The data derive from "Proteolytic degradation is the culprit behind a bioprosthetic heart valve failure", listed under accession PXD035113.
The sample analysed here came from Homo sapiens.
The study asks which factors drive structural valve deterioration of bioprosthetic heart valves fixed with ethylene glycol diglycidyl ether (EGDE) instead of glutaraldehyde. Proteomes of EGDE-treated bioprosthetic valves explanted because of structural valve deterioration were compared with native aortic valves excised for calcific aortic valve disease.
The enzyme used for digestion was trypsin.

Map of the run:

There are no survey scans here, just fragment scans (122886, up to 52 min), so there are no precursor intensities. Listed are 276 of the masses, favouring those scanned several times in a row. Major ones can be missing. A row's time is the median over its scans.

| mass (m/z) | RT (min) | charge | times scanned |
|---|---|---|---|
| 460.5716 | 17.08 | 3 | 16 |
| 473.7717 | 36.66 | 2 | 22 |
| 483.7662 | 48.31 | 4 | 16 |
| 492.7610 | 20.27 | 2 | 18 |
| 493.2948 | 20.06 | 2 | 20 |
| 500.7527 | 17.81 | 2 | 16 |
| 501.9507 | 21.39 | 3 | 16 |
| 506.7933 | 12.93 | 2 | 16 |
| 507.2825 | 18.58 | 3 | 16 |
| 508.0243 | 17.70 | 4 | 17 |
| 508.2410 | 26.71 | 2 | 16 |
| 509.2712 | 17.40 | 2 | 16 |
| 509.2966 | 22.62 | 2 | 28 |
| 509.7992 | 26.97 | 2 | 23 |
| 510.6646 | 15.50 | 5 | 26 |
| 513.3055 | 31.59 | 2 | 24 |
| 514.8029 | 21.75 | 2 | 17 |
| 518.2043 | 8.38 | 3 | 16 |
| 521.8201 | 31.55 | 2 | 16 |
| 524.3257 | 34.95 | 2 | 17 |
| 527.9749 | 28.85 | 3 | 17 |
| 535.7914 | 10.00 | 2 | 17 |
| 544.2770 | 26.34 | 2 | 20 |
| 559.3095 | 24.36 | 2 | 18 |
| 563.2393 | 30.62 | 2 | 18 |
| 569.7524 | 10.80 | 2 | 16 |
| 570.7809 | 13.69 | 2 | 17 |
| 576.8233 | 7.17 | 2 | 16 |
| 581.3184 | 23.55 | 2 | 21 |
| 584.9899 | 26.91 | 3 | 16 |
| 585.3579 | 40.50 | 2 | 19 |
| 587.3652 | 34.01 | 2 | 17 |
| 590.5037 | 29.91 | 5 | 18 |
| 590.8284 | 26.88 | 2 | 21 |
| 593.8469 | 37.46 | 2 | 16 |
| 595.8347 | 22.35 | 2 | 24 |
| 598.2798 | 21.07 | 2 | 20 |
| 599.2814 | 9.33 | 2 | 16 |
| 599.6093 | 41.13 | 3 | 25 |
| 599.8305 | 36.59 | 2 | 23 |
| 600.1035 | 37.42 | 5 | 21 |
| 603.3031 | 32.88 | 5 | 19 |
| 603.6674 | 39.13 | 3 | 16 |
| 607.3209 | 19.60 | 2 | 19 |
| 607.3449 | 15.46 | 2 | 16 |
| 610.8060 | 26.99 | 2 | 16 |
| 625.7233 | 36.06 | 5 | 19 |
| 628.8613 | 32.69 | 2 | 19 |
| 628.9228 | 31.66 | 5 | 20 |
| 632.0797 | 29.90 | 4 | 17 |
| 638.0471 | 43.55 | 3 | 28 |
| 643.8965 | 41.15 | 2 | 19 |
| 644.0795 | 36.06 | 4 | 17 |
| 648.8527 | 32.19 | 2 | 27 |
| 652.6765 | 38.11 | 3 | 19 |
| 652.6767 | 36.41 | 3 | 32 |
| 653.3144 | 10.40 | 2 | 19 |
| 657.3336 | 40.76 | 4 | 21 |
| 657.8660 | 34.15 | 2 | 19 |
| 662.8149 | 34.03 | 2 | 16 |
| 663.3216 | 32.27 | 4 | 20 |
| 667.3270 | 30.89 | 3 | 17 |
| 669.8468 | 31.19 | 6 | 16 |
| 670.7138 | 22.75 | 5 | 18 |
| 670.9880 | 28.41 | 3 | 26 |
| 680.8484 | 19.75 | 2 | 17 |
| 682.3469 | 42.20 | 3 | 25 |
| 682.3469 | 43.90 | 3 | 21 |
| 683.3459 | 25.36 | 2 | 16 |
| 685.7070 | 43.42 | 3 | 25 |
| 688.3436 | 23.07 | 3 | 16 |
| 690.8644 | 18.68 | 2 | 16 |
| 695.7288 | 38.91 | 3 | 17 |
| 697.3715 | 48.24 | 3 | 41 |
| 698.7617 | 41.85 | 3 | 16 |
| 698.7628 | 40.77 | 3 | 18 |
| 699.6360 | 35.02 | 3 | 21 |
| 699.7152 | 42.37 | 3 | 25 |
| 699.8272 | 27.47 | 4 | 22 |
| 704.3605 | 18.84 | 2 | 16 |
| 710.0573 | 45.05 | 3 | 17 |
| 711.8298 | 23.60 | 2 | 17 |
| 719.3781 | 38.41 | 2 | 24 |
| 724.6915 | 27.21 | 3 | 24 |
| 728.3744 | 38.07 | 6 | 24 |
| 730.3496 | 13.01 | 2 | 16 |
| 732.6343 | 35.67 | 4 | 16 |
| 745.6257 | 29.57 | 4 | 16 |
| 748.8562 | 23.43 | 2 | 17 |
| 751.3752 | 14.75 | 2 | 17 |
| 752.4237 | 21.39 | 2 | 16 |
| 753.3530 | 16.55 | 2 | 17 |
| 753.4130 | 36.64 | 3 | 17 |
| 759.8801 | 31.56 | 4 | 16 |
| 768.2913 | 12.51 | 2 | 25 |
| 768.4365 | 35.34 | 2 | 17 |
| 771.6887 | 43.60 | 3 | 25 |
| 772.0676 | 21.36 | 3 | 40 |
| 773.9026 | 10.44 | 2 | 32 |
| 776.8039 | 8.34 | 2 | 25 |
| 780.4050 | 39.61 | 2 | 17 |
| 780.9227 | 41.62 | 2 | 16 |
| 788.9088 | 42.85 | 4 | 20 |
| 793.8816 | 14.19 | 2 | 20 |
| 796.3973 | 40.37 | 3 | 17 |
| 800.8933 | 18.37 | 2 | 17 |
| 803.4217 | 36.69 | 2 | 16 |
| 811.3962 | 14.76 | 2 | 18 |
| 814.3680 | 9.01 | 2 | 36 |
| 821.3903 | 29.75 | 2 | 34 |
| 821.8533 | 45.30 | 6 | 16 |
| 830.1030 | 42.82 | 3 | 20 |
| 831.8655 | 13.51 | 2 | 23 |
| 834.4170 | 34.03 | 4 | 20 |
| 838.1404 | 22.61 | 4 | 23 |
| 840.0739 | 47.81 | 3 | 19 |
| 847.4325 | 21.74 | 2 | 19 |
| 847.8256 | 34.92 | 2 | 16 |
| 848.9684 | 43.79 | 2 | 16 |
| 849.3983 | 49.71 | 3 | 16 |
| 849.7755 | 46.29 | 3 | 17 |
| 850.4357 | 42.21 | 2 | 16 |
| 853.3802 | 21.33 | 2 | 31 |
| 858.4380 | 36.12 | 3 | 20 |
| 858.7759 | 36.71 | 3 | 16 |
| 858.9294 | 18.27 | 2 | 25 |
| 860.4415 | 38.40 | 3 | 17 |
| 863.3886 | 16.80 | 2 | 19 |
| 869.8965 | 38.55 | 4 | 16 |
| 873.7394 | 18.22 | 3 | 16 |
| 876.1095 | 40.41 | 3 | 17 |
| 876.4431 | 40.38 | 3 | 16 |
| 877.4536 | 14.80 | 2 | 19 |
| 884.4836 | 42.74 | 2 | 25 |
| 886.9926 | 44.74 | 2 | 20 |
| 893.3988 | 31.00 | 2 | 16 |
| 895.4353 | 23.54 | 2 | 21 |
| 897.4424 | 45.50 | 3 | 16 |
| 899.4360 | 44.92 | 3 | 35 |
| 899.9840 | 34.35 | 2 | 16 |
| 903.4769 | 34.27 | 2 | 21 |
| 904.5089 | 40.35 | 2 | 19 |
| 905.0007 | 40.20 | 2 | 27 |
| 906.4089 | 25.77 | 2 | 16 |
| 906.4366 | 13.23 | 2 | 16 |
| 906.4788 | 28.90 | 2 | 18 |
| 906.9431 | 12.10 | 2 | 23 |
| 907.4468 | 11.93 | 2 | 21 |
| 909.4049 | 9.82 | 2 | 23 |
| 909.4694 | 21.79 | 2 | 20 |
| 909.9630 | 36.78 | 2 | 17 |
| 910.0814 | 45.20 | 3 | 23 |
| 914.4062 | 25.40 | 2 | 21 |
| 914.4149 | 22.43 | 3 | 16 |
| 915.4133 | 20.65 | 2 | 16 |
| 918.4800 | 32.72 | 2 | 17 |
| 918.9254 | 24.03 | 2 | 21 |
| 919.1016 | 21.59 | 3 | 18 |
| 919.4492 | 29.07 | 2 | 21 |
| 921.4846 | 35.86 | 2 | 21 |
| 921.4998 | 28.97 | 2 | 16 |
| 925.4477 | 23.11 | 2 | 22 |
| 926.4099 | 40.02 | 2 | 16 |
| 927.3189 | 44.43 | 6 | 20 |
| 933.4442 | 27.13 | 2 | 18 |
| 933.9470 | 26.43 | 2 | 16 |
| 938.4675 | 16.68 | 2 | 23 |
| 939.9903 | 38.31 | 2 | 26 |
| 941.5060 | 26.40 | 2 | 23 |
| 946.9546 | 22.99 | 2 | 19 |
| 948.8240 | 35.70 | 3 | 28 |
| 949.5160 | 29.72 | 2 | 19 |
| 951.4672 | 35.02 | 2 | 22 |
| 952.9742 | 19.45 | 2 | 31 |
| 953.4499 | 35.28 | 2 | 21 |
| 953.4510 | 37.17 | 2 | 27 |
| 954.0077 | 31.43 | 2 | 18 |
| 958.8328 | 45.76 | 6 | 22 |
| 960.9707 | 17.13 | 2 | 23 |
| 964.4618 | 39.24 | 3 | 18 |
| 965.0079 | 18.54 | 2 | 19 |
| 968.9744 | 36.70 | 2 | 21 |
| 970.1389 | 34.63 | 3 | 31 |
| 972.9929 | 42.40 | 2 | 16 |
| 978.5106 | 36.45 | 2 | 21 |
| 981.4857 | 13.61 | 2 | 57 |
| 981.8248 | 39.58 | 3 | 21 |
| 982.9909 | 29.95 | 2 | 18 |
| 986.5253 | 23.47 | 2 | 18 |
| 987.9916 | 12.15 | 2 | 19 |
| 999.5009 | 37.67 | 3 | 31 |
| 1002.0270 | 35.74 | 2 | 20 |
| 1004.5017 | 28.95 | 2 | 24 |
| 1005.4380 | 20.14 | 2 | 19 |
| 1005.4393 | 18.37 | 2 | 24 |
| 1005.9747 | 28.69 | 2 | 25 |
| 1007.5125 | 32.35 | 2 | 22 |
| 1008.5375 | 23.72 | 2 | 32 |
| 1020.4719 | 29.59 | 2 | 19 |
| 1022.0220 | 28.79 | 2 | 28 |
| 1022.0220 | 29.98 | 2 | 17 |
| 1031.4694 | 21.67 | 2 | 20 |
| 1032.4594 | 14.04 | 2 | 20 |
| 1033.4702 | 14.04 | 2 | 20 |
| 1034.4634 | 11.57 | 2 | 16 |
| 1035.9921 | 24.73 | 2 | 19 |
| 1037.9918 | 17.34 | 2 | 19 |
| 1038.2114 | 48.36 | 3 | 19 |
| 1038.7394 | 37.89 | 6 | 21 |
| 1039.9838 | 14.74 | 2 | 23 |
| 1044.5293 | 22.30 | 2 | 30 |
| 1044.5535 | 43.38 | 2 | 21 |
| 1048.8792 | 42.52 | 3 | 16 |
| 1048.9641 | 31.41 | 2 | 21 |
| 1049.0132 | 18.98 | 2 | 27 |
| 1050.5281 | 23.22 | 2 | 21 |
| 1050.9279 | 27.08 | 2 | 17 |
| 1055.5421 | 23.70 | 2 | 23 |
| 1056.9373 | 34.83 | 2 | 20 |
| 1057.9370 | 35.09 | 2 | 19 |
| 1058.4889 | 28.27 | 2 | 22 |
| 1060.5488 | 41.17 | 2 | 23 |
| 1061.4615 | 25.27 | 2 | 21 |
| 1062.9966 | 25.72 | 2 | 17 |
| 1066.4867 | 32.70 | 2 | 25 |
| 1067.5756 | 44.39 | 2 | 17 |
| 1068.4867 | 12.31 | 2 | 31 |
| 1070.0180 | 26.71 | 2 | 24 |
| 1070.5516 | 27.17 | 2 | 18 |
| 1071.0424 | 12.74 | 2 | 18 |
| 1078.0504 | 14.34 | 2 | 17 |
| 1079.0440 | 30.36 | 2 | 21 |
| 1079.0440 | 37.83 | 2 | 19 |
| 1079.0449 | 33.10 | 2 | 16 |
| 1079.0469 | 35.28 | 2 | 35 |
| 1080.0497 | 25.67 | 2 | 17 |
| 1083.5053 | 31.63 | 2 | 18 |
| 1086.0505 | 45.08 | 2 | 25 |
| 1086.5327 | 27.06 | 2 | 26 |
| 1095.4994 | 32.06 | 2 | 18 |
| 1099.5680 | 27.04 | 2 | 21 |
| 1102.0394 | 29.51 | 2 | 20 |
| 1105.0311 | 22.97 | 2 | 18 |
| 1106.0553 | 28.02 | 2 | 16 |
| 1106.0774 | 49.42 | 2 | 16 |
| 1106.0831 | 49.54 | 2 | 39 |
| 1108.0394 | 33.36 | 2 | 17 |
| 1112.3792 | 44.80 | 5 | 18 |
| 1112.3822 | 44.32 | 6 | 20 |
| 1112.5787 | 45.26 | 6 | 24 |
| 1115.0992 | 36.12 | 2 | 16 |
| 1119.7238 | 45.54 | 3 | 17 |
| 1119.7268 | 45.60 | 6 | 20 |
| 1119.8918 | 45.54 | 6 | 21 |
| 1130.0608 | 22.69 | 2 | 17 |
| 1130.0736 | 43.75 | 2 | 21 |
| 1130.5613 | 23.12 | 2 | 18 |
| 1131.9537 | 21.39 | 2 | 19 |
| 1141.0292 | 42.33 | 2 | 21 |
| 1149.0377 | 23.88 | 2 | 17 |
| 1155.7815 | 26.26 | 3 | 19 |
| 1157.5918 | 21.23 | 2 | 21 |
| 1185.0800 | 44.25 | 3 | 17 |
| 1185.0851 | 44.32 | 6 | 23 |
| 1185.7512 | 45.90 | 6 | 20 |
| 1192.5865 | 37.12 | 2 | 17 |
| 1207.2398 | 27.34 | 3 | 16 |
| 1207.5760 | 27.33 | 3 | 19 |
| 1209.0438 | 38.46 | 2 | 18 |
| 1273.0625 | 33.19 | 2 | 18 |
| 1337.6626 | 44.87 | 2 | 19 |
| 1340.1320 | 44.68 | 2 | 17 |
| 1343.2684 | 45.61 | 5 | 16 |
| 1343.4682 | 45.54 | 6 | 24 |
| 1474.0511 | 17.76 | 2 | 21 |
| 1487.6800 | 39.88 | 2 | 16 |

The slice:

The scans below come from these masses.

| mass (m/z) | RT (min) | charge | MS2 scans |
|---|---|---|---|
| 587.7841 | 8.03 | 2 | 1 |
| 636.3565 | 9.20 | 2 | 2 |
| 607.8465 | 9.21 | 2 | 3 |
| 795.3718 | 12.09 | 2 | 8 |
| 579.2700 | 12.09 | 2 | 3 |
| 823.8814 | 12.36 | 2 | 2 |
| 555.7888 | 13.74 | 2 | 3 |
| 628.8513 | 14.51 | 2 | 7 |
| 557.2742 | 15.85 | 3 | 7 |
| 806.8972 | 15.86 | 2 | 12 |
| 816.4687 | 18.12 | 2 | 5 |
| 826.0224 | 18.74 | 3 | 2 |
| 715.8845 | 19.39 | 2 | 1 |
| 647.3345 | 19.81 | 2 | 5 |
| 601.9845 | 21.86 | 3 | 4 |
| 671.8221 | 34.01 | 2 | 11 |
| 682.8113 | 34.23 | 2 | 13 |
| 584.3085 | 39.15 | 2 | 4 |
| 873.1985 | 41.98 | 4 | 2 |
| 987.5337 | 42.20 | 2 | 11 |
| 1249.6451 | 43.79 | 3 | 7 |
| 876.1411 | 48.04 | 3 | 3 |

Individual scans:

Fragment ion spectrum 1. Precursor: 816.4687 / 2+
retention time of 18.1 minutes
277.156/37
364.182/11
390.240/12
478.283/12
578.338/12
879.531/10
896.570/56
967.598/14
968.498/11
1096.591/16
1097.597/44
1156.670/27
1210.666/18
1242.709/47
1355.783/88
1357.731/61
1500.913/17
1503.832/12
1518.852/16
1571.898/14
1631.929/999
Call: IYISGMAPRPSLAKK
Confidence in the match: 99%
Ions assigned: {"y8": 896.570, "y9": 967.598, "y11^2": 578.338, "y12": 1242.709, "y13": 1355.783, "y14": 1518.852, "b2": 277.156, "b3": 390.240, "b13": 1357.731, "precursor": 1631.929}

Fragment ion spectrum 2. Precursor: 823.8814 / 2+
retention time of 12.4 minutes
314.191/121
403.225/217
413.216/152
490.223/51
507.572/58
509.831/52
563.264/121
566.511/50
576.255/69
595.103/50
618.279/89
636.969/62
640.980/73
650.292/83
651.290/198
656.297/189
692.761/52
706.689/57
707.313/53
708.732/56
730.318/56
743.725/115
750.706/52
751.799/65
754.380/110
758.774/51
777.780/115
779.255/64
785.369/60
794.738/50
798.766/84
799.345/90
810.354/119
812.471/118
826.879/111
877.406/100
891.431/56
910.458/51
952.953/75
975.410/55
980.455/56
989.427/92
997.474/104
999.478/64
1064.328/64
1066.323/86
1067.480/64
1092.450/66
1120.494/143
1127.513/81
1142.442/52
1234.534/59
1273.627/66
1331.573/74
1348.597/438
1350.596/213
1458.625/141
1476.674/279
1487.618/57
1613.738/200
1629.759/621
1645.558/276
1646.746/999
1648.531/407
Call: (+57.02)-LQNNENNISC(+57.02)VER
Confidence in the match: 90%
Ions assigned: {"y3": 403.225, "y4": 563.264, "y5": 650.292, "y7": 877.406, "y9": 1120.494, "y10": 1234.534, "y11": 1348.597, "y12": 1476.674, "b3": 413.216, "b5": 656.297, "b8": 997.474, "y11-NH3": 1331.573, "y12-H2O": 1458.625, "y12-NH3^2": 730.318, "b8-NH3": 980.455, "b9-NH3": 1067.480, "precursor": 1646.746}

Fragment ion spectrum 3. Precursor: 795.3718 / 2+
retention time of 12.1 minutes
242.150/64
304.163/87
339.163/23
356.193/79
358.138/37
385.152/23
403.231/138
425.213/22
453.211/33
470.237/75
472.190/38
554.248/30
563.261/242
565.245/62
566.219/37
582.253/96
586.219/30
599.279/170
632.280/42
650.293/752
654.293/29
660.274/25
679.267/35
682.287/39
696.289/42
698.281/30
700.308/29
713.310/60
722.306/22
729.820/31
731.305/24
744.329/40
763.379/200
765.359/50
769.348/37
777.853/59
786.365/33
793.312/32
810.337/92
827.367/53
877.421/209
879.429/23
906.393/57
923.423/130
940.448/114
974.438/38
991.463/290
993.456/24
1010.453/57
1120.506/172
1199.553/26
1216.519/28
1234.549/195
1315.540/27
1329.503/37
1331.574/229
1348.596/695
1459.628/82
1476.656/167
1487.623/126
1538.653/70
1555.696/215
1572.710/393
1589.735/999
Relative to scan 2, this peptide measures about 57.02 Da lighter. Recurring here: that scan's y3, y4, y5, y7, y9, y10, y11 and y12. Moved by the same mass: that scan's b3 to 356.193, b5 to 599.279, b8 to 940.448.
Call: LQNNENNISC(+57.02)VER
Confidence in the match: 99%
Ions assigned: {"y2": 304.163, "y3": 403.231, "y4": 563.261, "y5": 650.293, "y6": 763.379, "y7": 877.421, "y8": 991.463, "y9": 1120.506, "y10": 1234.549, "y11": 1348.596, "y12": 1476.656, "b2": 242.150, "b3": 356.193, "b4": 470.237, "b5": 599.279, "b7": 827.367, "b8": 940.448, "y5-H2O": 632.280, "y8-NH3": 974.438, "y11-NH3": 1331.574, "y12-NH3": 1459.628, "y12-H2O^2": 729.820, "b3-NH3": 339.163, "b4-NH3": 453.211, "b5-NH3": 582.253, "b6-NH3": 696.289, "b7-NH3": 810.337, "b8-NH3": 923.423, "b9-NH3": 1010.453, "precursor-H2O^2": 786.365, "precursor": 1589.735, "internal NNE": 358.138}

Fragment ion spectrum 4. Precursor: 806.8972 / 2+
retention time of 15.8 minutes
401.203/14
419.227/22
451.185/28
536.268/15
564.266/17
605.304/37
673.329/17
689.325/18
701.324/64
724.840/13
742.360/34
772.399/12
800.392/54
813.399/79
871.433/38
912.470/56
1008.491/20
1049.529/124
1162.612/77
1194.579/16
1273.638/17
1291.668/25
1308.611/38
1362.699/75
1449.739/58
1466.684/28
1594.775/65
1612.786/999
Call: YSAELHVAHWNSAK
Confidence in the match: 99%
Ions assigned: {"y4": 419.227, "y5": 605.304, "y6": 742.360, "y7": 813.399, "y8": 912.470, "y9": 1049.529, "y10": 1162.612, "y11": 1291.668, "y12": 1362.699, "y13": 1449.739, "b4": 451.185, "b5": 564.266, "b6": 701.324, "b7": 800.392, "b8": 871.433, "b9": 1008.491, "b10": 1194.579, "b11": 1308.611, "b13": 1466.684, "y11-H2O": 1273.638, "y12-NH3^2": 673.329, "b12-H2O^2": 689.325, "b13-H2O^2": 724.840, "a7": 772.399, "precursor": 1612.786, "internal SAEL": 401.203}

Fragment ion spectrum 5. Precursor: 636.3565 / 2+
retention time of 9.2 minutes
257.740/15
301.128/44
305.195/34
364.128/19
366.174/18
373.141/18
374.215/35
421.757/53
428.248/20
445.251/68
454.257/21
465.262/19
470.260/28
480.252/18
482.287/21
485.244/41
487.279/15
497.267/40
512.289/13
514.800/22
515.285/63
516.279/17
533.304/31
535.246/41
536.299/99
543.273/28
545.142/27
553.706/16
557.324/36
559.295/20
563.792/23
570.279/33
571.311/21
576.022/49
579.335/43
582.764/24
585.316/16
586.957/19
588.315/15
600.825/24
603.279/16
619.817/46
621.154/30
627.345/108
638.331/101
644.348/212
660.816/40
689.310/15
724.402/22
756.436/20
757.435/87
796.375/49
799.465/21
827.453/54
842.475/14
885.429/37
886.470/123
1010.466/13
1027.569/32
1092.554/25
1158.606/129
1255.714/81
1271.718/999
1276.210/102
Call: LSK(+57.02)ELQAAQAR
Confidence in the match: 75%
Alternative assignments: something unlisted, 25%
Ions assigned: {"y3": 374.215, "y4": 445.251, "y5": 516.279, "y6": 644.348, "y7": 757.435, "y8": 886.470, "y9^2": 536.299, "y10": 1158.606, "b4": 515.285, "b6": 756.436, "b7": 827.453, "y10-NH3^2": 571.311, "b4-H2O": 497.267, "a7": 799.465, "precursor-H2O^2": 627.345, "internal K(+57.02)EL": 428.248}

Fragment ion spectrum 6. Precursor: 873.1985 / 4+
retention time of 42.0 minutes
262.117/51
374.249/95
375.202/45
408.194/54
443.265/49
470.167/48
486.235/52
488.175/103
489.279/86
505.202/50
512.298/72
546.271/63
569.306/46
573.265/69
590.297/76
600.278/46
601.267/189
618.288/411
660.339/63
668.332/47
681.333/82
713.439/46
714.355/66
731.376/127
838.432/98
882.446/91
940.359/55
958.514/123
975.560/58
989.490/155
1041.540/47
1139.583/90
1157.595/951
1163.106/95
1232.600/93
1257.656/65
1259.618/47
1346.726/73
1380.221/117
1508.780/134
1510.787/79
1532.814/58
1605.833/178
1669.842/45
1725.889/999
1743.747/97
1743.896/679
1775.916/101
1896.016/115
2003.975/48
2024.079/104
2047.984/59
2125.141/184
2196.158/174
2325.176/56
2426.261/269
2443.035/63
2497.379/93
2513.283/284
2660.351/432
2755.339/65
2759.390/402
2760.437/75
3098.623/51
Call: DQFNLIVFSTEATQWRPSLVPASAENVN(+0.98)KAR
Confidence in the match: 95%
Ions assigned: {"y3": 374.249, "y4": 489.279, "y9": 989.490, "y11": 1157.595, "y17": 1896.016, "y18": 2024.079, "y19": 2125.141, "y20": 2196.158, "y21": 2325.176, "y21^2": 1163.106, "y22": 2426.261, "y23": 2513.283, "y23^3": 838.432, "y24": 2660.351, "y25": 2759.390, "y25^2": 1380.221, "b4": 505.202, "b5": 618.288, "b6": 731.376, "y11-H2O": 1139.583, "b4-NH3": 488.175, "b5-H2O": 600.278, "b5-NH3": 601.267, "b6-NH3": 714.355, "a5": 590.297, "internal FN": 262.117, "internal FNL": 375.202}

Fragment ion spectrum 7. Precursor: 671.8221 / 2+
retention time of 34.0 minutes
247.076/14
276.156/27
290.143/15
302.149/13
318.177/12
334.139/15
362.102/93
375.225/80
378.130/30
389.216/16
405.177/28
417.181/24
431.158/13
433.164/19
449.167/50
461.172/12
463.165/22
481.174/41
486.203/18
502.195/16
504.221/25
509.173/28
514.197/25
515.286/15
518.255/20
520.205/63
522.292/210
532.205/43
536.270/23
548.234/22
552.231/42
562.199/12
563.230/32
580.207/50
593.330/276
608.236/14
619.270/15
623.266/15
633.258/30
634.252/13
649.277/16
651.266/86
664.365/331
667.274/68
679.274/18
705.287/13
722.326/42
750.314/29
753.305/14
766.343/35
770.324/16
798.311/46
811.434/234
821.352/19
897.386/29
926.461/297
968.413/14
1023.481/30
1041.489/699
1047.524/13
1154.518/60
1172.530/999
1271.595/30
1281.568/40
Call: AVMDDFAAFVEK
Confidence in the match: 99%
Ions assigned: {"y2": 276.156, "y3": 375.225, "y4": 522.292, "y5": 593.330, "y6": 664.365, "y7": 811.434, "y8": 926.461, "y9": 1041.489, "y10": 1172.530, "y11": 1271.595, "b3": 302.149, "b4": 417.181, "b5": 532.205, "b6": 679.274, "b7": 750.314, "b8": 821.352, "b9": 968.413, "y9-H2O": 1023.481, "y10-H2O": 1154.518, "b5-H2O": 514.197, "internal MD": 247.076, "internal DFA": 334.139, "internal MDD": 362.102, "internal DDF": 378.130, "internal AAFV": 389.216, "internal DFAA": 405.177, "internal DDFA": 449.167, "internal VMDD": 461.172, "internal MDDF": 509.173}

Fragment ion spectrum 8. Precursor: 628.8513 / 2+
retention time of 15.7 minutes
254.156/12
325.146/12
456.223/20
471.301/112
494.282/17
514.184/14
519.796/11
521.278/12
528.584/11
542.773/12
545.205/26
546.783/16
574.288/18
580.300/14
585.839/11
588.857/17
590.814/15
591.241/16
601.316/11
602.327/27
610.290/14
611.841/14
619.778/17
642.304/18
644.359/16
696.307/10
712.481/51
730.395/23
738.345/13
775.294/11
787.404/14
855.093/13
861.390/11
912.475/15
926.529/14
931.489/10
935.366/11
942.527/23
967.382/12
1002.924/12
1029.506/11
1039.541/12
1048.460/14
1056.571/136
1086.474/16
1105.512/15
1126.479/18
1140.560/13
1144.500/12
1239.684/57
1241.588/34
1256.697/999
Call: SLNDDLKPAKR
Confidence in the match: 70%
Alternative assignments: something unlisted, 30%
Ions assigned: {"y4": 471.301, "y6": 712.481, "y8": 942.527, "y9": 1056.571, "y9-NH3": 1039.541, "y9-H2O^2": 519.796, "precursor": 1256.697}

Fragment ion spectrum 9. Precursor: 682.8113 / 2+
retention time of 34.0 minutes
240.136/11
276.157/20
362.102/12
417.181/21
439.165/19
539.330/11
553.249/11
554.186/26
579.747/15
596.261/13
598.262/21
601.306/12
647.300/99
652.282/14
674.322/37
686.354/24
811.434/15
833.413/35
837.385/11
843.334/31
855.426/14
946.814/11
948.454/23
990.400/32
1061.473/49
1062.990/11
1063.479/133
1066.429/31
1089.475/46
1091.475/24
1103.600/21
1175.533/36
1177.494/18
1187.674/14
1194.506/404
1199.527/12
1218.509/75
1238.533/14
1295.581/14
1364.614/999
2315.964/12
Compared with scan 7, the neutral mass is about 21.98 Da heavier. Recurring here: that scan's b4, y2 and y7. Shifted by that mass: scan 7's b5 to 554.186, b8 to 843.334, b9 to 990.400, y8 to 948.454, y9 to 1063.479.
Call: AVMDDFAAFVEK and a sodium ion in place of a proton (+21.982 Da), position not fixed by the fragments
Confidence in the match: 90%
Ions assigned: {"y2": 276.157, "y7": 811.434, "y8": 948.454, "y9": 1063.479, "y10": 1194.506, "y11^2": 647.300, "b4": 417.181, "b5": 554.186, "b8": 843.334, "b9": 990.400, "b10": 1089.475, "b11": 1218.509, "y10-NH3": 1177.494, "a10": 1061.473, "precursor": 1364.614}

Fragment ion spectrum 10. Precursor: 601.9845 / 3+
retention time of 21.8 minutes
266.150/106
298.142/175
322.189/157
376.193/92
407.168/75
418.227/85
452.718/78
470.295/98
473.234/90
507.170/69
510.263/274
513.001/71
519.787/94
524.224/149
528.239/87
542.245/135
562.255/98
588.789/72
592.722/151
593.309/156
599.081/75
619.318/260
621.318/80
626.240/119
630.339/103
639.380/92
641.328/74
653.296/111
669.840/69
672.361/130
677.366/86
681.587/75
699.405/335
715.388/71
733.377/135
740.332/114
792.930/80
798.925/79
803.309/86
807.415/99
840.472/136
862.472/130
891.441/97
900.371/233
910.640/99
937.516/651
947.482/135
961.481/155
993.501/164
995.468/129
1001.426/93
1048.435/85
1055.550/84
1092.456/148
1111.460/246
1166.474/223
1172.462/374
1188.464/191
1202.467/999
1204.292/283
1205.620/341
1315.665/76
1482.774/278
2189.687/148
Call: AHLPAEFTPAVHASLDK
Confidence in the match: 55%
Alternative assignments: something unlisted, 45%
Ions assigned: {"y8": 840.472, "y9": 937.516, "y10^2": 519.787, "y11^2": 593.309, "y14": 1482.774, "b3": 322.189, "b6": 619.318, "y14-NH3^2": 733.377}

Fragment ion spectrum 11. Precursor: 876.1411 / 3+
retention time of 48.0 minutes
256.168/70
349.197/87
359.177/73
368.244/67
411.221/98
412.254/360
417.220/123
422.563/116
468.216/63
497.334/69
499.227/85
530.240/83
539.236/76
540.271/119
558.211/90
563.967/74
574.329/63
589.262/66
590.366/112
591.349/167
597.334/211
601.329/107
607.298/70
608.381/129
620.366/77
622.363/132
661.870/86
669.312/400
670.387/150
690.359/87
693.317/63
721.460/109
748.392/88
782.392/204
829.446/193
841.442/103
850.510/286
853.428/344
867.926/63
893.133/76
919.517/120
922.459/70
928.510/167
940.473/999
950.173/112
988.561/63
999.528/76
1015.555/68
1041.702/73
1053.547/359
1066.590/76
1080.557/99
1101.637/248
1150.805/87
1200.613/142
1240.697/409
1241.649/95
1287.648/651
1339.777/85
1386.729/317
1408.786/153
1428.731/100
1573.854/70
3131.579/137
Call: QGLLPVLESFK(+27.99)VSFLSALEEYTK
Confidence in the match: 90%
Ions assigned: {"y3": 411.221, "y4": 540.271, "y5": 669.312, "y6": 782.392, "y7": 853.428, "y8": 940.473, "y9": 1053.547, "y10": 1200.613, "y11": 1287.648, "y12": 1386.729, "b4": 412.254, "b6": 608.381, "b7": 721.460, "b8": 850.510, "b11": 1240.697, "b12": 1339.777, "b12^2": 670.387, "b14": 1573.854, "y8-H2O": 922.459, "b6-H2O": 590.366, "b6-NH3": 591.349, "b9-H2O": 919.517, "b10-H2O": 1066.590, "b12-NH3^2": 661.870, "b13-H2O": 1408.786, "internal K(+27.99)V": 256.168}

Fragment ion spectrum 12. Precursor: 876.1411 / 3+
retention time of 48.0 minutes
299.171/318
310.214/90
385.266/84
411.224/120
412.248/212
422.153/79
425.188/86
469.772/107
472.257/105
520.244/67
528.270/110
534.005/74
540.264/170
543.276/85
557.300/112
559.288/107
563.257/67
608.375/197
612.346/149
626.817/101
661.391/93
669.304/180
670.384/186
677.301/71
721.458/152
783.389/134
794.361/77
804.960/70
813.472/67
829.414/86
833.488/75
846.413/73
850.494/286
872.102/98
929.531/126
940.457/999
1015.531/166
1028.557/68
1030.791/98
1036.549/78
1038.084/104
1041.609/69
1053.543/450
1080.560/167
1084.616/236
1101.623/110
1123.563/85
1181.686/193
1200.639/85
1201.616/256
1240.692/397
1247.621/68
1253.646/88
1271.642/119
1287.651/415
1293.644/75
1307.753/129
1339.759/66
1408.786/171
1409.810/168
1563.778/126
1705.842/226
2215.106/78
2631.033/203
The same precursor as scan 11 and at about the same time. The peaks in common include scan 11's b12, b12^2, y3, y4, y5, y8, y9 and y11.
Call: QGLLPVLESFK(+27.99)VSFLSALEEYTK
Confidence in the match: 90%
Ions assigned: {"y3": 411.224, "y4": 540.264, "y5": 669.304, "y8": 940.457, "y9": 1053.543, "y11": 1287.651, "b3": 299.171, "b6": 608.375, "b7": 721.458, "b8": 850.494, "b11": 1240.692, "b12": 1339.759, "b12^2": 670.384, "b13-H2O": 1408.786, "internal LPV": 310.214, "internal EEY": 422.153}

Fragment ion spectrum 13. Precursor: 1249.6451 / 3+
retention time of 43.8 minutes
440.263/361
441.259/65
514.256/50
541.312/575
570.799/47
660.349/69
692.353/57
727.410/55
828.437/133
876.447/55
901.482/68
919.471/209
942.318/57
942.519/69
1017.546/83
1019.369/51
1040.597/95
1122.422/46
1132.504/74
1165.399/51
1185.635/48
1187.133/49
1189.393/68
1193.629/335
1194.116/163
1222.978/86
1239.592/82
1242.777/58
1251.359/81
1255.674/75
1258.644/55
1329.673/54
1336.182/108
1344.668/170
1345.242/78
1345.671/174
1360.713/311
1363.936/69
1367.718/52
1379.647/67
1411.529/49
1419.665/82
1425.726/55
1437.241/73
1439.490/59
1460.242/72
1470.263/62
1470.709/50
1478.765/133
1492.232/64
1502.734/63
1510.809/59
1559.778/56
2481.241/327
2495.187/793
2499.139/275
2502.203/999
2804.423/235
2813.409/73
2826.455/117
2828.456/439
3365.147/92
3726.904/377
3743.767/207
Call: ATGVFTTLQPGSSIPPYN(+0.98)TEVTETTIVITWTPAPR
Confidence in the match: 50%
Alternative assignments: something unlisted, 50%
Ions assigned: {"y4": 440.263, "y5": 541.312, "y7": 828.437, "y9": 1040.597, "y21^2": 1194.116, "y26": 2828.456, "y27^2": 1478.765, "b14": 1360.713, "y27-NH3^2": 1470.263, "b9-H2O": 901.482}

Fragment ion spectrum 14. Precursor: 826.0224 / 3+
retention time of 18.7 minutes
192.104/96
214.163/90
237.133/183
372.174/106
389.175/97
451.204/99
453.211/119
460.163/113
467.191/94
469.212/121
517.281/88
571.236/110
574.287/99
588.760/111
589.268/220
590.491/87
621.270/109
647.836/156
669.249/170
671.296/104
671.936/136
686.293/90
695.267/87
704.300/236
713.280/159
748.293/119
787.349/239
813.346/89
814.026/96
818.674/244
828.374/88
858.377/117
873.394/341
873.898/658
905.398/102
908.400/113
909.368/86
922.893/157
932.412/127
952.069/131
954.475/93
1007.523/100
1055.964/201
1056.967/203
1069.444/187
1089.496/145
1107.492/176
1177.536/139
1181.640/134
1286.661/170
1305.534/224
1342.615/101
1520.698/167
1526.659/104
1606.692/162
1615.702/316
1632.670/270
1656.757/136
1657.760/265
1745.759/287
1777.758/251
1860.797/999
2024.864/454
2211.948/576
Call: YTTSYDPELTESSGSASHIDC(+57.02)R
Confidence in the match: 75%
Alternative assignments: something unlisted, 25%
Ions assigned: {"y6": 787.349, "y7": 858.377, "y10": 1089.496, "y11^2": 588.760, "y12": 1305.534, "y16": 1745.759, "y16^2": 873.394, "y17": 1860.797, "y19^2": 1055.964, "y19^3": 704.300, "y20": 2211.948, "b6-H2O": 713.280, "internal SHID": 453.211, "y16^2 M+1": 873.898}

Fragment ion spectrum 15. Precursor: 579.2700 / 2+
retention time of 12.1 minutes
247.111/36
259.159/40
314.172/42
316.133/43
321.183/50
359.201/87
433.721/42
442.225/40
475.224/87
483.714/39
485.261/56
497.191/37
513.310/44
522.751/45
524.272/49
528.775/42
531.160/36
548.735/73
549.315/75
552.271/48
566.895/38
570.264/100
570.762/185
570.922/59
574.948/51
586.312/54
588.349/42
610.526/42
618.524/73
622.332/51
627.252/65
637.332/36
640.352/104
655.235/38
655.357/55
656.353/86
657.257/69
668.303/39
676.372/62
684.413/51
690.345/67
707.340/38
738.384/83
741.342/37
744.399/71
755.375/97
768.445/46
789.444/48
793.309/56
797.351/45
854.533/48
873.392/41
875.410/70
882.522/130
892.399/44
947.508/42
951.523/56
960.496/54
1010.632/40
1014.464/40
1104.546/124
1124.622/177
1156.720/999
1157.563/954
Call: (-17.03)-QYQDHLNTR
Confidence in the match: 90%
Ions assigned: {"y5": 640.352, "y6": 755.375, "y7^2": 442.225, "b5": 655.235, "y5-H2O": 622.332, "a2": 247.111, "a5": 627.252, "precursor-H2O^2": 570.264, "precursor-NH3^2": 570.762}

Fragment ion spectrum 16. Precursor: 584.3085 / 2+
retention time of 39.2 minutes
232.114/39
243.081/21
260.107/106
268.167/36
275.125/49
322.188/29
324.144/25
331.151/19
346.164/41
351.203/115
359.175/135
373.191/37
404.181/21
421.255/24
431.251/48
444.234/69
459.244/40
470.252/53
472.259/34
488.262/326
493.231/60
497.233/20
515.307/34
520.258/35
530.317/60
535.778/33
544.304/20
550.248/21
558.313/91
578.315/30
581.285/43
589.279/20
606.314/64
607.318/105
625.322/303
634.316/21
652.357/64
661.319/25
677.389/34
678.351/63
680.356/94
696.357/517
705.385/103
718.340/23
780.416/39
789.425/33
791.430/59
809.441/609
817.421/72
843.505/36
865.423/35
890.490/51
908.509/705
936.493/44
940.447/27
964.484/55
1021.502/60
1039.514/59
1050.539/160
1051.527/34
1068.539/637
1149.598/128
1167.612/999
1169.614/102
Call: VC(+57.02)VLAHHFGK
Confidence in the match: 99%
Ions assigned: {"y3": 351.203, "y4": 488.262, "y5": 625.322, "y6": 696.357, "y7": 809.441, "y8": 908.509, "y9": 1068.539, "b2": 260.107, "b3": 359.175, "b4": 472.259, "b6": 680.356, "b7": 817.421, "b8": 964.484, "b9": 1021.502, "y4-H2O": 470.252, "a2": 232.114, "a6": 652.357, "a7": 789.425, "a8": 936.493, "precursor": 1167.612, "internal HH": 275.125, "internal LAH": 322.188, "internal AHH": 346.164, "internal C(+57.02)VL": 373.191, "internal VLAH": 421.255, "internal LAHH": 459.244, "internal AHHF": 493.231}

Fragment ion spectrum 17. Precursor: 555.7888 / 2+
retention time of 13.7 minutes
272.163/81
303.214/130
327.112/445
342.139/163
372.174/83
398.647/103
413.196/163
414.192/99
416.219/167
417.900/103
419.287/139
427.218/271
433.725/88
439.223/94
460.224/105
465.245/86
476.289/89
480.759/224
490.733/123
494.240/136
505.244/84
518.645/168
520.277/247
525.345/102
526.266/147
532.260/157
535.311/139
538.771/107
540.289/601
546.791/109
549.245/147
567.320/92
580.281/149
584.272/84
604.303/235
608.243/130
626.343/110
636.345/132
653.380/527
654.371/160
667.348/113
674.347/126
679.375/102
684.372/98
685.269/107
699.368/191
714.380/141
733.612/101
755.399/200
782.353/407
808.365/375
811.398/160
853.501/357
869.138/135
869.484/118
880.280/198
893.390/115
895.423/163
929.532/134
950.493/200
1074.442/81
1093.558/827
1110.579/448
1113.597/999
Call: C(+57.02)PSIILHDR
Confidence in the match: 98%
Ions assigned: {"y4": 540.289, "y5": 653.380, "y7": 853.501, "b6": 684.372, "y5-NH3": 636.345, "b3-H2O": 327.112, "precursor-H2O^2": 546.791, "precursor": 1110.579}

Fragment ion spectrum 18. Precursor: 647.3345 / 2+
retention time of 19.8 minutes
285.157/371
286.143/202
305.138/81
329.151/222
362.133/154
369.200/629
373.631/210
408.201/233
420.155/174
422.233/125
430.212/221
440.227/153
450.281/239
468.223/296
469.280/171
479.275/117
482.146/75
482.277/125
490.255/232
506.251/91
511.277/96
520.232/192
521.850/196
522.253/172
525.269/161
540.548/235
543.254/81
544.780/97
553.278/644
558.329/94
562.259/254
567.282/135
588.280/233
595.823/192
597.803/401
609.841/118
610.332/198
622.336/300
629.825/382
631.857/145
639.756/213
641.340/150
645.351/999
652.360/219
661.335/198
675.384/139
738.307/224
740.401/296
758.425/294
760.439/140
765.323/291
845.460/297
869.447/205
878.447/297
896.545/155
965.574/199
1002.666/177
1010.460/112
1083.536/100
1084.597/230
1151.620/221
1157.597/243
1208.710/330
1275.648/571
Call: VGEYSLYIGRH
Confidence in the match: 99%
Ions assigned: {"y3": 369.200, "y4": 482.277, "y5": 645.351, "y6": 758.425, "y7": 845.460, "y10^2": 597.803, "b3": 286.143}

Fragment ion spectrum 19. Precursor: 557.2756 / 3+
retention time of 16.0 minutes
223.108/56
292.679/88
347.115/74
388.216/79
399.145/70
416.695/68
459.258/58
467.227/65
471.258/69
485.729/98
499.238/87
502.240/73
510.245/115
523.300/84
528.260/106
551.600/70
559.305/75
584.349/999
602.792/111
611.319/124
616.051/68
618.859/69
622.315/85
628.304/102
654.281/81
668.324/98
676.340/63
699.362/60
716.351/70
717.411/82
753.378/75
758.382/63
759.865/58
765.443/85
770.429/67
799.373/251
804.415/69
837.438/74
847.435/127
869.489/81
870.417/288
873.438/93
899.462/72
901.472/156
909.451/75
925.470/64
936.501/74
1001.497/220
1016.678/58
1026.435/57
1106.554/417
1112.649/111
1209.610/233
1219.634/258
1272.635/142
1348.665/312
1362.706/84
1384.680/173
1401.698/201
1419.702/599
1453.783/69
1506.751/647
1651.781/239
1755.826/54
Call: YSAELHVAH(+57.02)WNSAK
Confidence in the match: 50%
Alternative assignments: something unlisted, 50%
Ions assigned: {"y6": 799.373, "y7": 870.417, "y9": 1106.554, "y10": 1219.634, "y11": 1348.665, "y12": 1419.702, "y13": 1506.751, "y12-H2O": 1401.698, "a2": 223.108, "precursor-NH3^3": 551.600}

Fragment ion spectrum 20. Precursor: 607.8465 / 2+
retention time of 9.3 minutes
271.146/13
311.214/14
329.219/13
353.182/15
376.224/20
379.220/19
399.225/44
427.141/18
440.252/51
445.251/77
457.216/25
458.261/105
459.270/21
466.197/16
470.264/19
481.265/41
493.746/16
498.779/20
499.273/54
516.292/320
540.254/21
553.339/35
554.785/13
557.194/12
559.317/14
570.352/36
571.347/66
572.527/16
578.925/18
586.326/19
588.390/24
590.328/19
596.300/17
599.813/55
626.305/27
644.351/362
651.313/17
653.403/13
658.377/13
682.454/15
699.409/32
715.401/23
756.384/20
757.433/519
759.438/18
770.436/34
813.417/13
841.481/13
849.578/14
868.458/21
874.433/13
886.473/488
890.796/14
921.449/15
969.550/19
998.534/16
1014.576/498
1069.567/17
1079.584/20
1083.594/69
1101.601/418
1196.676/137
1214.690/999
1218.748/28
Call: LSKELQAAQAR
Confidence in the match: 99%
Ions assigned: {"y4": 445.251, "y5": 516.292, "y6": 644.351, "y7": 757.433, "y7^2": 379.220, "y8": 886.473, "y9": 1014.576, "y10": 1101.601, "b3": 329.219, "b4": 458.261, "b5": 571.347, "b6": 699.409, "b7": 770.436, "b8": 841.481, "b9": 969.550, "y8-H2O": 868.458, "y9-H2O^2": 498.779, "y9-NH3^2": 499.273, "y10-H2O": 1083.594, "b3-H2O": 311.214, "b4-H2O": 440.252, "b5-H2O": 553.339, "precursor": 1214.690}

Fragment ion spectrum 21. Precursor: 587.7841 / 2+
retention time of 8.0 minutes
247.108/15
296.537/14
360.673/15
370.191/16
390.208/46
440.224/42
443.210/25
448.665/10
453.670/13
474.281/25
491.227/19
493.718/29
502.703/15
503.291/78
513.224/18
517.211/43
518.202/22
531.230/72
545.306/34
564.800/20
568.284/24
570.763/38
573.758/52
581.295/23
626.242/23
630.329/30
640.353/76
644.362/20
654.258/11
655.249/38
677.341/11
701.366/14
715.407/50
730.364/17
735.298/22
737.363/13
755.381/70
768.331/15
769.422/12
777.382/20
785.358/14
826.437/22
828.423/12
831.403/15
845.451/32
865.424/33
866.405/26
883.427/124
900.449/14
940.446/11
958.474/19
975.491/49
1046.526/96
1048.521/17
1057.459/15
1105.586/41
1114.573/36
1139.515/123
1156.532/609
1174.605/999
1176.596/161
Call: QYQDHLNTR
Confidence in the match: 99%
Ions assigned: {"y3": 390.208, "y4": 503.291, "y5": 640.353, "y6": 755.381, "y7": 883.427, "b6": 785.358, "y6-H2O": 737.363, "y7-H2O": 865.424, "y7-NH3": 866.405, "b4-H2O": 517.211, "b5-H2O": 654.258, "b5-NH3": 655.249, "b6-NH3": 768.331}

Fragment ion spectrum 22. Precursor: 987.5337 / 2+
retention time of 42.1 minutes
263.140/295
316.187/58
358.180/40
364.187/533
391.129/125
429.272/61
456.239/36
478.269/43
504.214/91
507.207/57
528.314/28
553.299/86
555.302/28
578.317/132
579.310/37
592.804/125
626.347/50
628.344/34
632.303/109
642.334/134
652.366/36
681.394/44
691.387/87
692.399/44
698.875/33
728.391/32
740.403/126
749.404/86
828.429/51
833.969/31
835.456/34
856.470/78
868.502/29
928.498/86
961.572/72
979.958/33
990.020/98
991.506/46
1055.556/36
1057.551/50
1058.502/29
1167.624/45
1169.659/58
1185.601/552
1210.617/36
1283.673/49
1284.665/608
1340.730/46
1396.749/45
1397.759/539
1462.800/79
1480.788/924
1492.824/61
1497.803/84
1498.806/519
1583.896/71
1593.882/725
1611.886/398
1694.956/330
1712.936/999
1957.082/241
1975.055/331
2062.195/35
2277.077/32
Call: TEC(+57.02)IKPVVQEVLTITPF
Confidence in the match: 99%
Ions assigned: {"y2": 263.140, "y3": 364.187, "y5": 578.317, "b3": 391.129, "b4": 504.214, "b5": 632.303, "b7": 828.429, "b9": 1055.556, "b10^2": 592.804, "b11": 1283.673, "b11^2": 642.334, "b12": 1396.749, "b12^2": 698.875, "b13": 1497.803, "b13^2": 749.404, "b15^2": 856.470, "y16-NH3^2": 928.498, "b13-NH3": 1480.788, "b13-H2O^2": 740.403, "internal TIT": 316.187, "internal LTIT": 429.272, "internal PVVQE": 553.299, "internal PVVQEV": 652.366}

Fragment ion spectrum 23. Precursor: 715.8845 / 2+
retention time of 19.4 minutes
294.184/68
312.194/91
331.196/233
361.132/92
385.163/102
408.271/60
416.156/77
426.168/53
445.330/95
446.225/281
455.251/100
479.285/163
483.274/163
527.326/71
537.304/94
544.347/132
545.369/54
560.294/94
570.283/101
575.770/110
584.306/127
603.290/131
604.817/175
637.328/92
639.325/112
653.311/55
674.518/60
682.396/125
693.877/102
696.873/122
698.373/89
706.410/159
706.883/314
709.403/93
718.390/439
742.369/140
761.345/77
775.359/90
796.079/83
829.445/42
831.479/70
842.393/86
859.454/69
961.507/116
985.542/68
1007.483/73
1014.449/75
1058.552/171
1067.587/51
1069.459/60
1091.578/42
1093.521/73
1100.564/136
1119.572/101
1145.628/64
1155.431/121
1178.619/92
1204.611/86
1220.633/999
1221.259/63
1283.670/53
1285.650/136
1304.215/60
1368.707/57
Call: PITIFQERDPSK
Confidence in the match: 50%
Alternative assignments: something unlisted, 50%
Ions assigned: {"y3": 331.196, "y4": 446.225, "y9": 1119.572, "y9^2": 560.294, "y10": 1220.633, "b3": 312.194, "b7": 829.445, "b8": 985.542, "b9": 1100.564, "y5-H2O": 584.306, "y7-NH3": 842.393, "b3-H2O": 294.184, "b6-H2O": 682.396, "precursor-H2O^2": 706.883}

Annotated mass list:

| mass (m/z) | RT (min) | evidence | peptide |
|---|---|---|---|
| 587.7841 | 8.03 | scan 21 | QYQDHLNTR |
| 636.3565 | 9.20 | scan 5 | LSK(+57.02)ELQAAQAR (uncertain) |
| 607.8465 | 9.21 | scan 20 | LSKELQAAQAR |
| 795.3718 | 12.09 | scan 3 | LQNNENNISC(+57.02)VER |
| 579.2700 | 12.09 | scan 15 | (-17.03)-QYQDHLNTR |
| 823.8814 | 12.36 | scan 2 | (+57.02)-LQNNENNISC(+57.02)VER |
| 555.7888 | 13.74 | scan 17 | C(+57.02)PSIILHDR |
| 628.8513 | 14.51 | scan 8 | SLNDDLKPAKR (uncertain) |
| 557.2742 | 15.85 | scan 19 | YSAELHVAH(+57.02)WNSAK (only a guess) |
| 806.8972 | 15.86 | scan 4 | YSAELHVAHWNSAK |
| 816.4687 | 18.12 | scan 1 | IYISGMAPRPSLAKK |
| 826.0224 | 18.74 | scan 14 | YTTSYDPELTESSGSASHIDC(+57.02)R (uncertain) |
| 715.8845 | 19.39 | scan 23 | PITIFQERDPSK (only a guess) |
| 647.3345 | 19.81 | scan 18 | VGEYSLYIGRH |
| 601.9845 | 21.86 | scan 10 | AHLPAEFTPAVHASLDK (uncertain) |
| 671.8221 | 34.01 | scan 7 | AVMDDFAAFVEK |
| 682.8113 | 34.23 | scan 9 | AVMDDFAAFVEK + a sodium ion in place of a proton (+21.982 Da) (site open) |
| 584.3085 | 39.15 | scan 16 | VC(+57.02)VLAHHFGK |
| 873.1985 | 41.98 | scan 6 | DQFNLIVFSTEATQWRPSLVPASAENVN(+0.98)KAR |
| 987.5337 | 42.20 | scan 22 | TEC(+57.02)IKPVVQEVLTITPF |
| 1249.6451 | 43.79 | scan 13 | ATGVFTTLQPGSSIPPYN(+0.98)TEVTETTIVITWTPAPR (only a guess) |
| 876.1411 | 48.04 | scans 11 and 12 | QGLLPVLESFK(+27.99)VSFLSALEEYTK |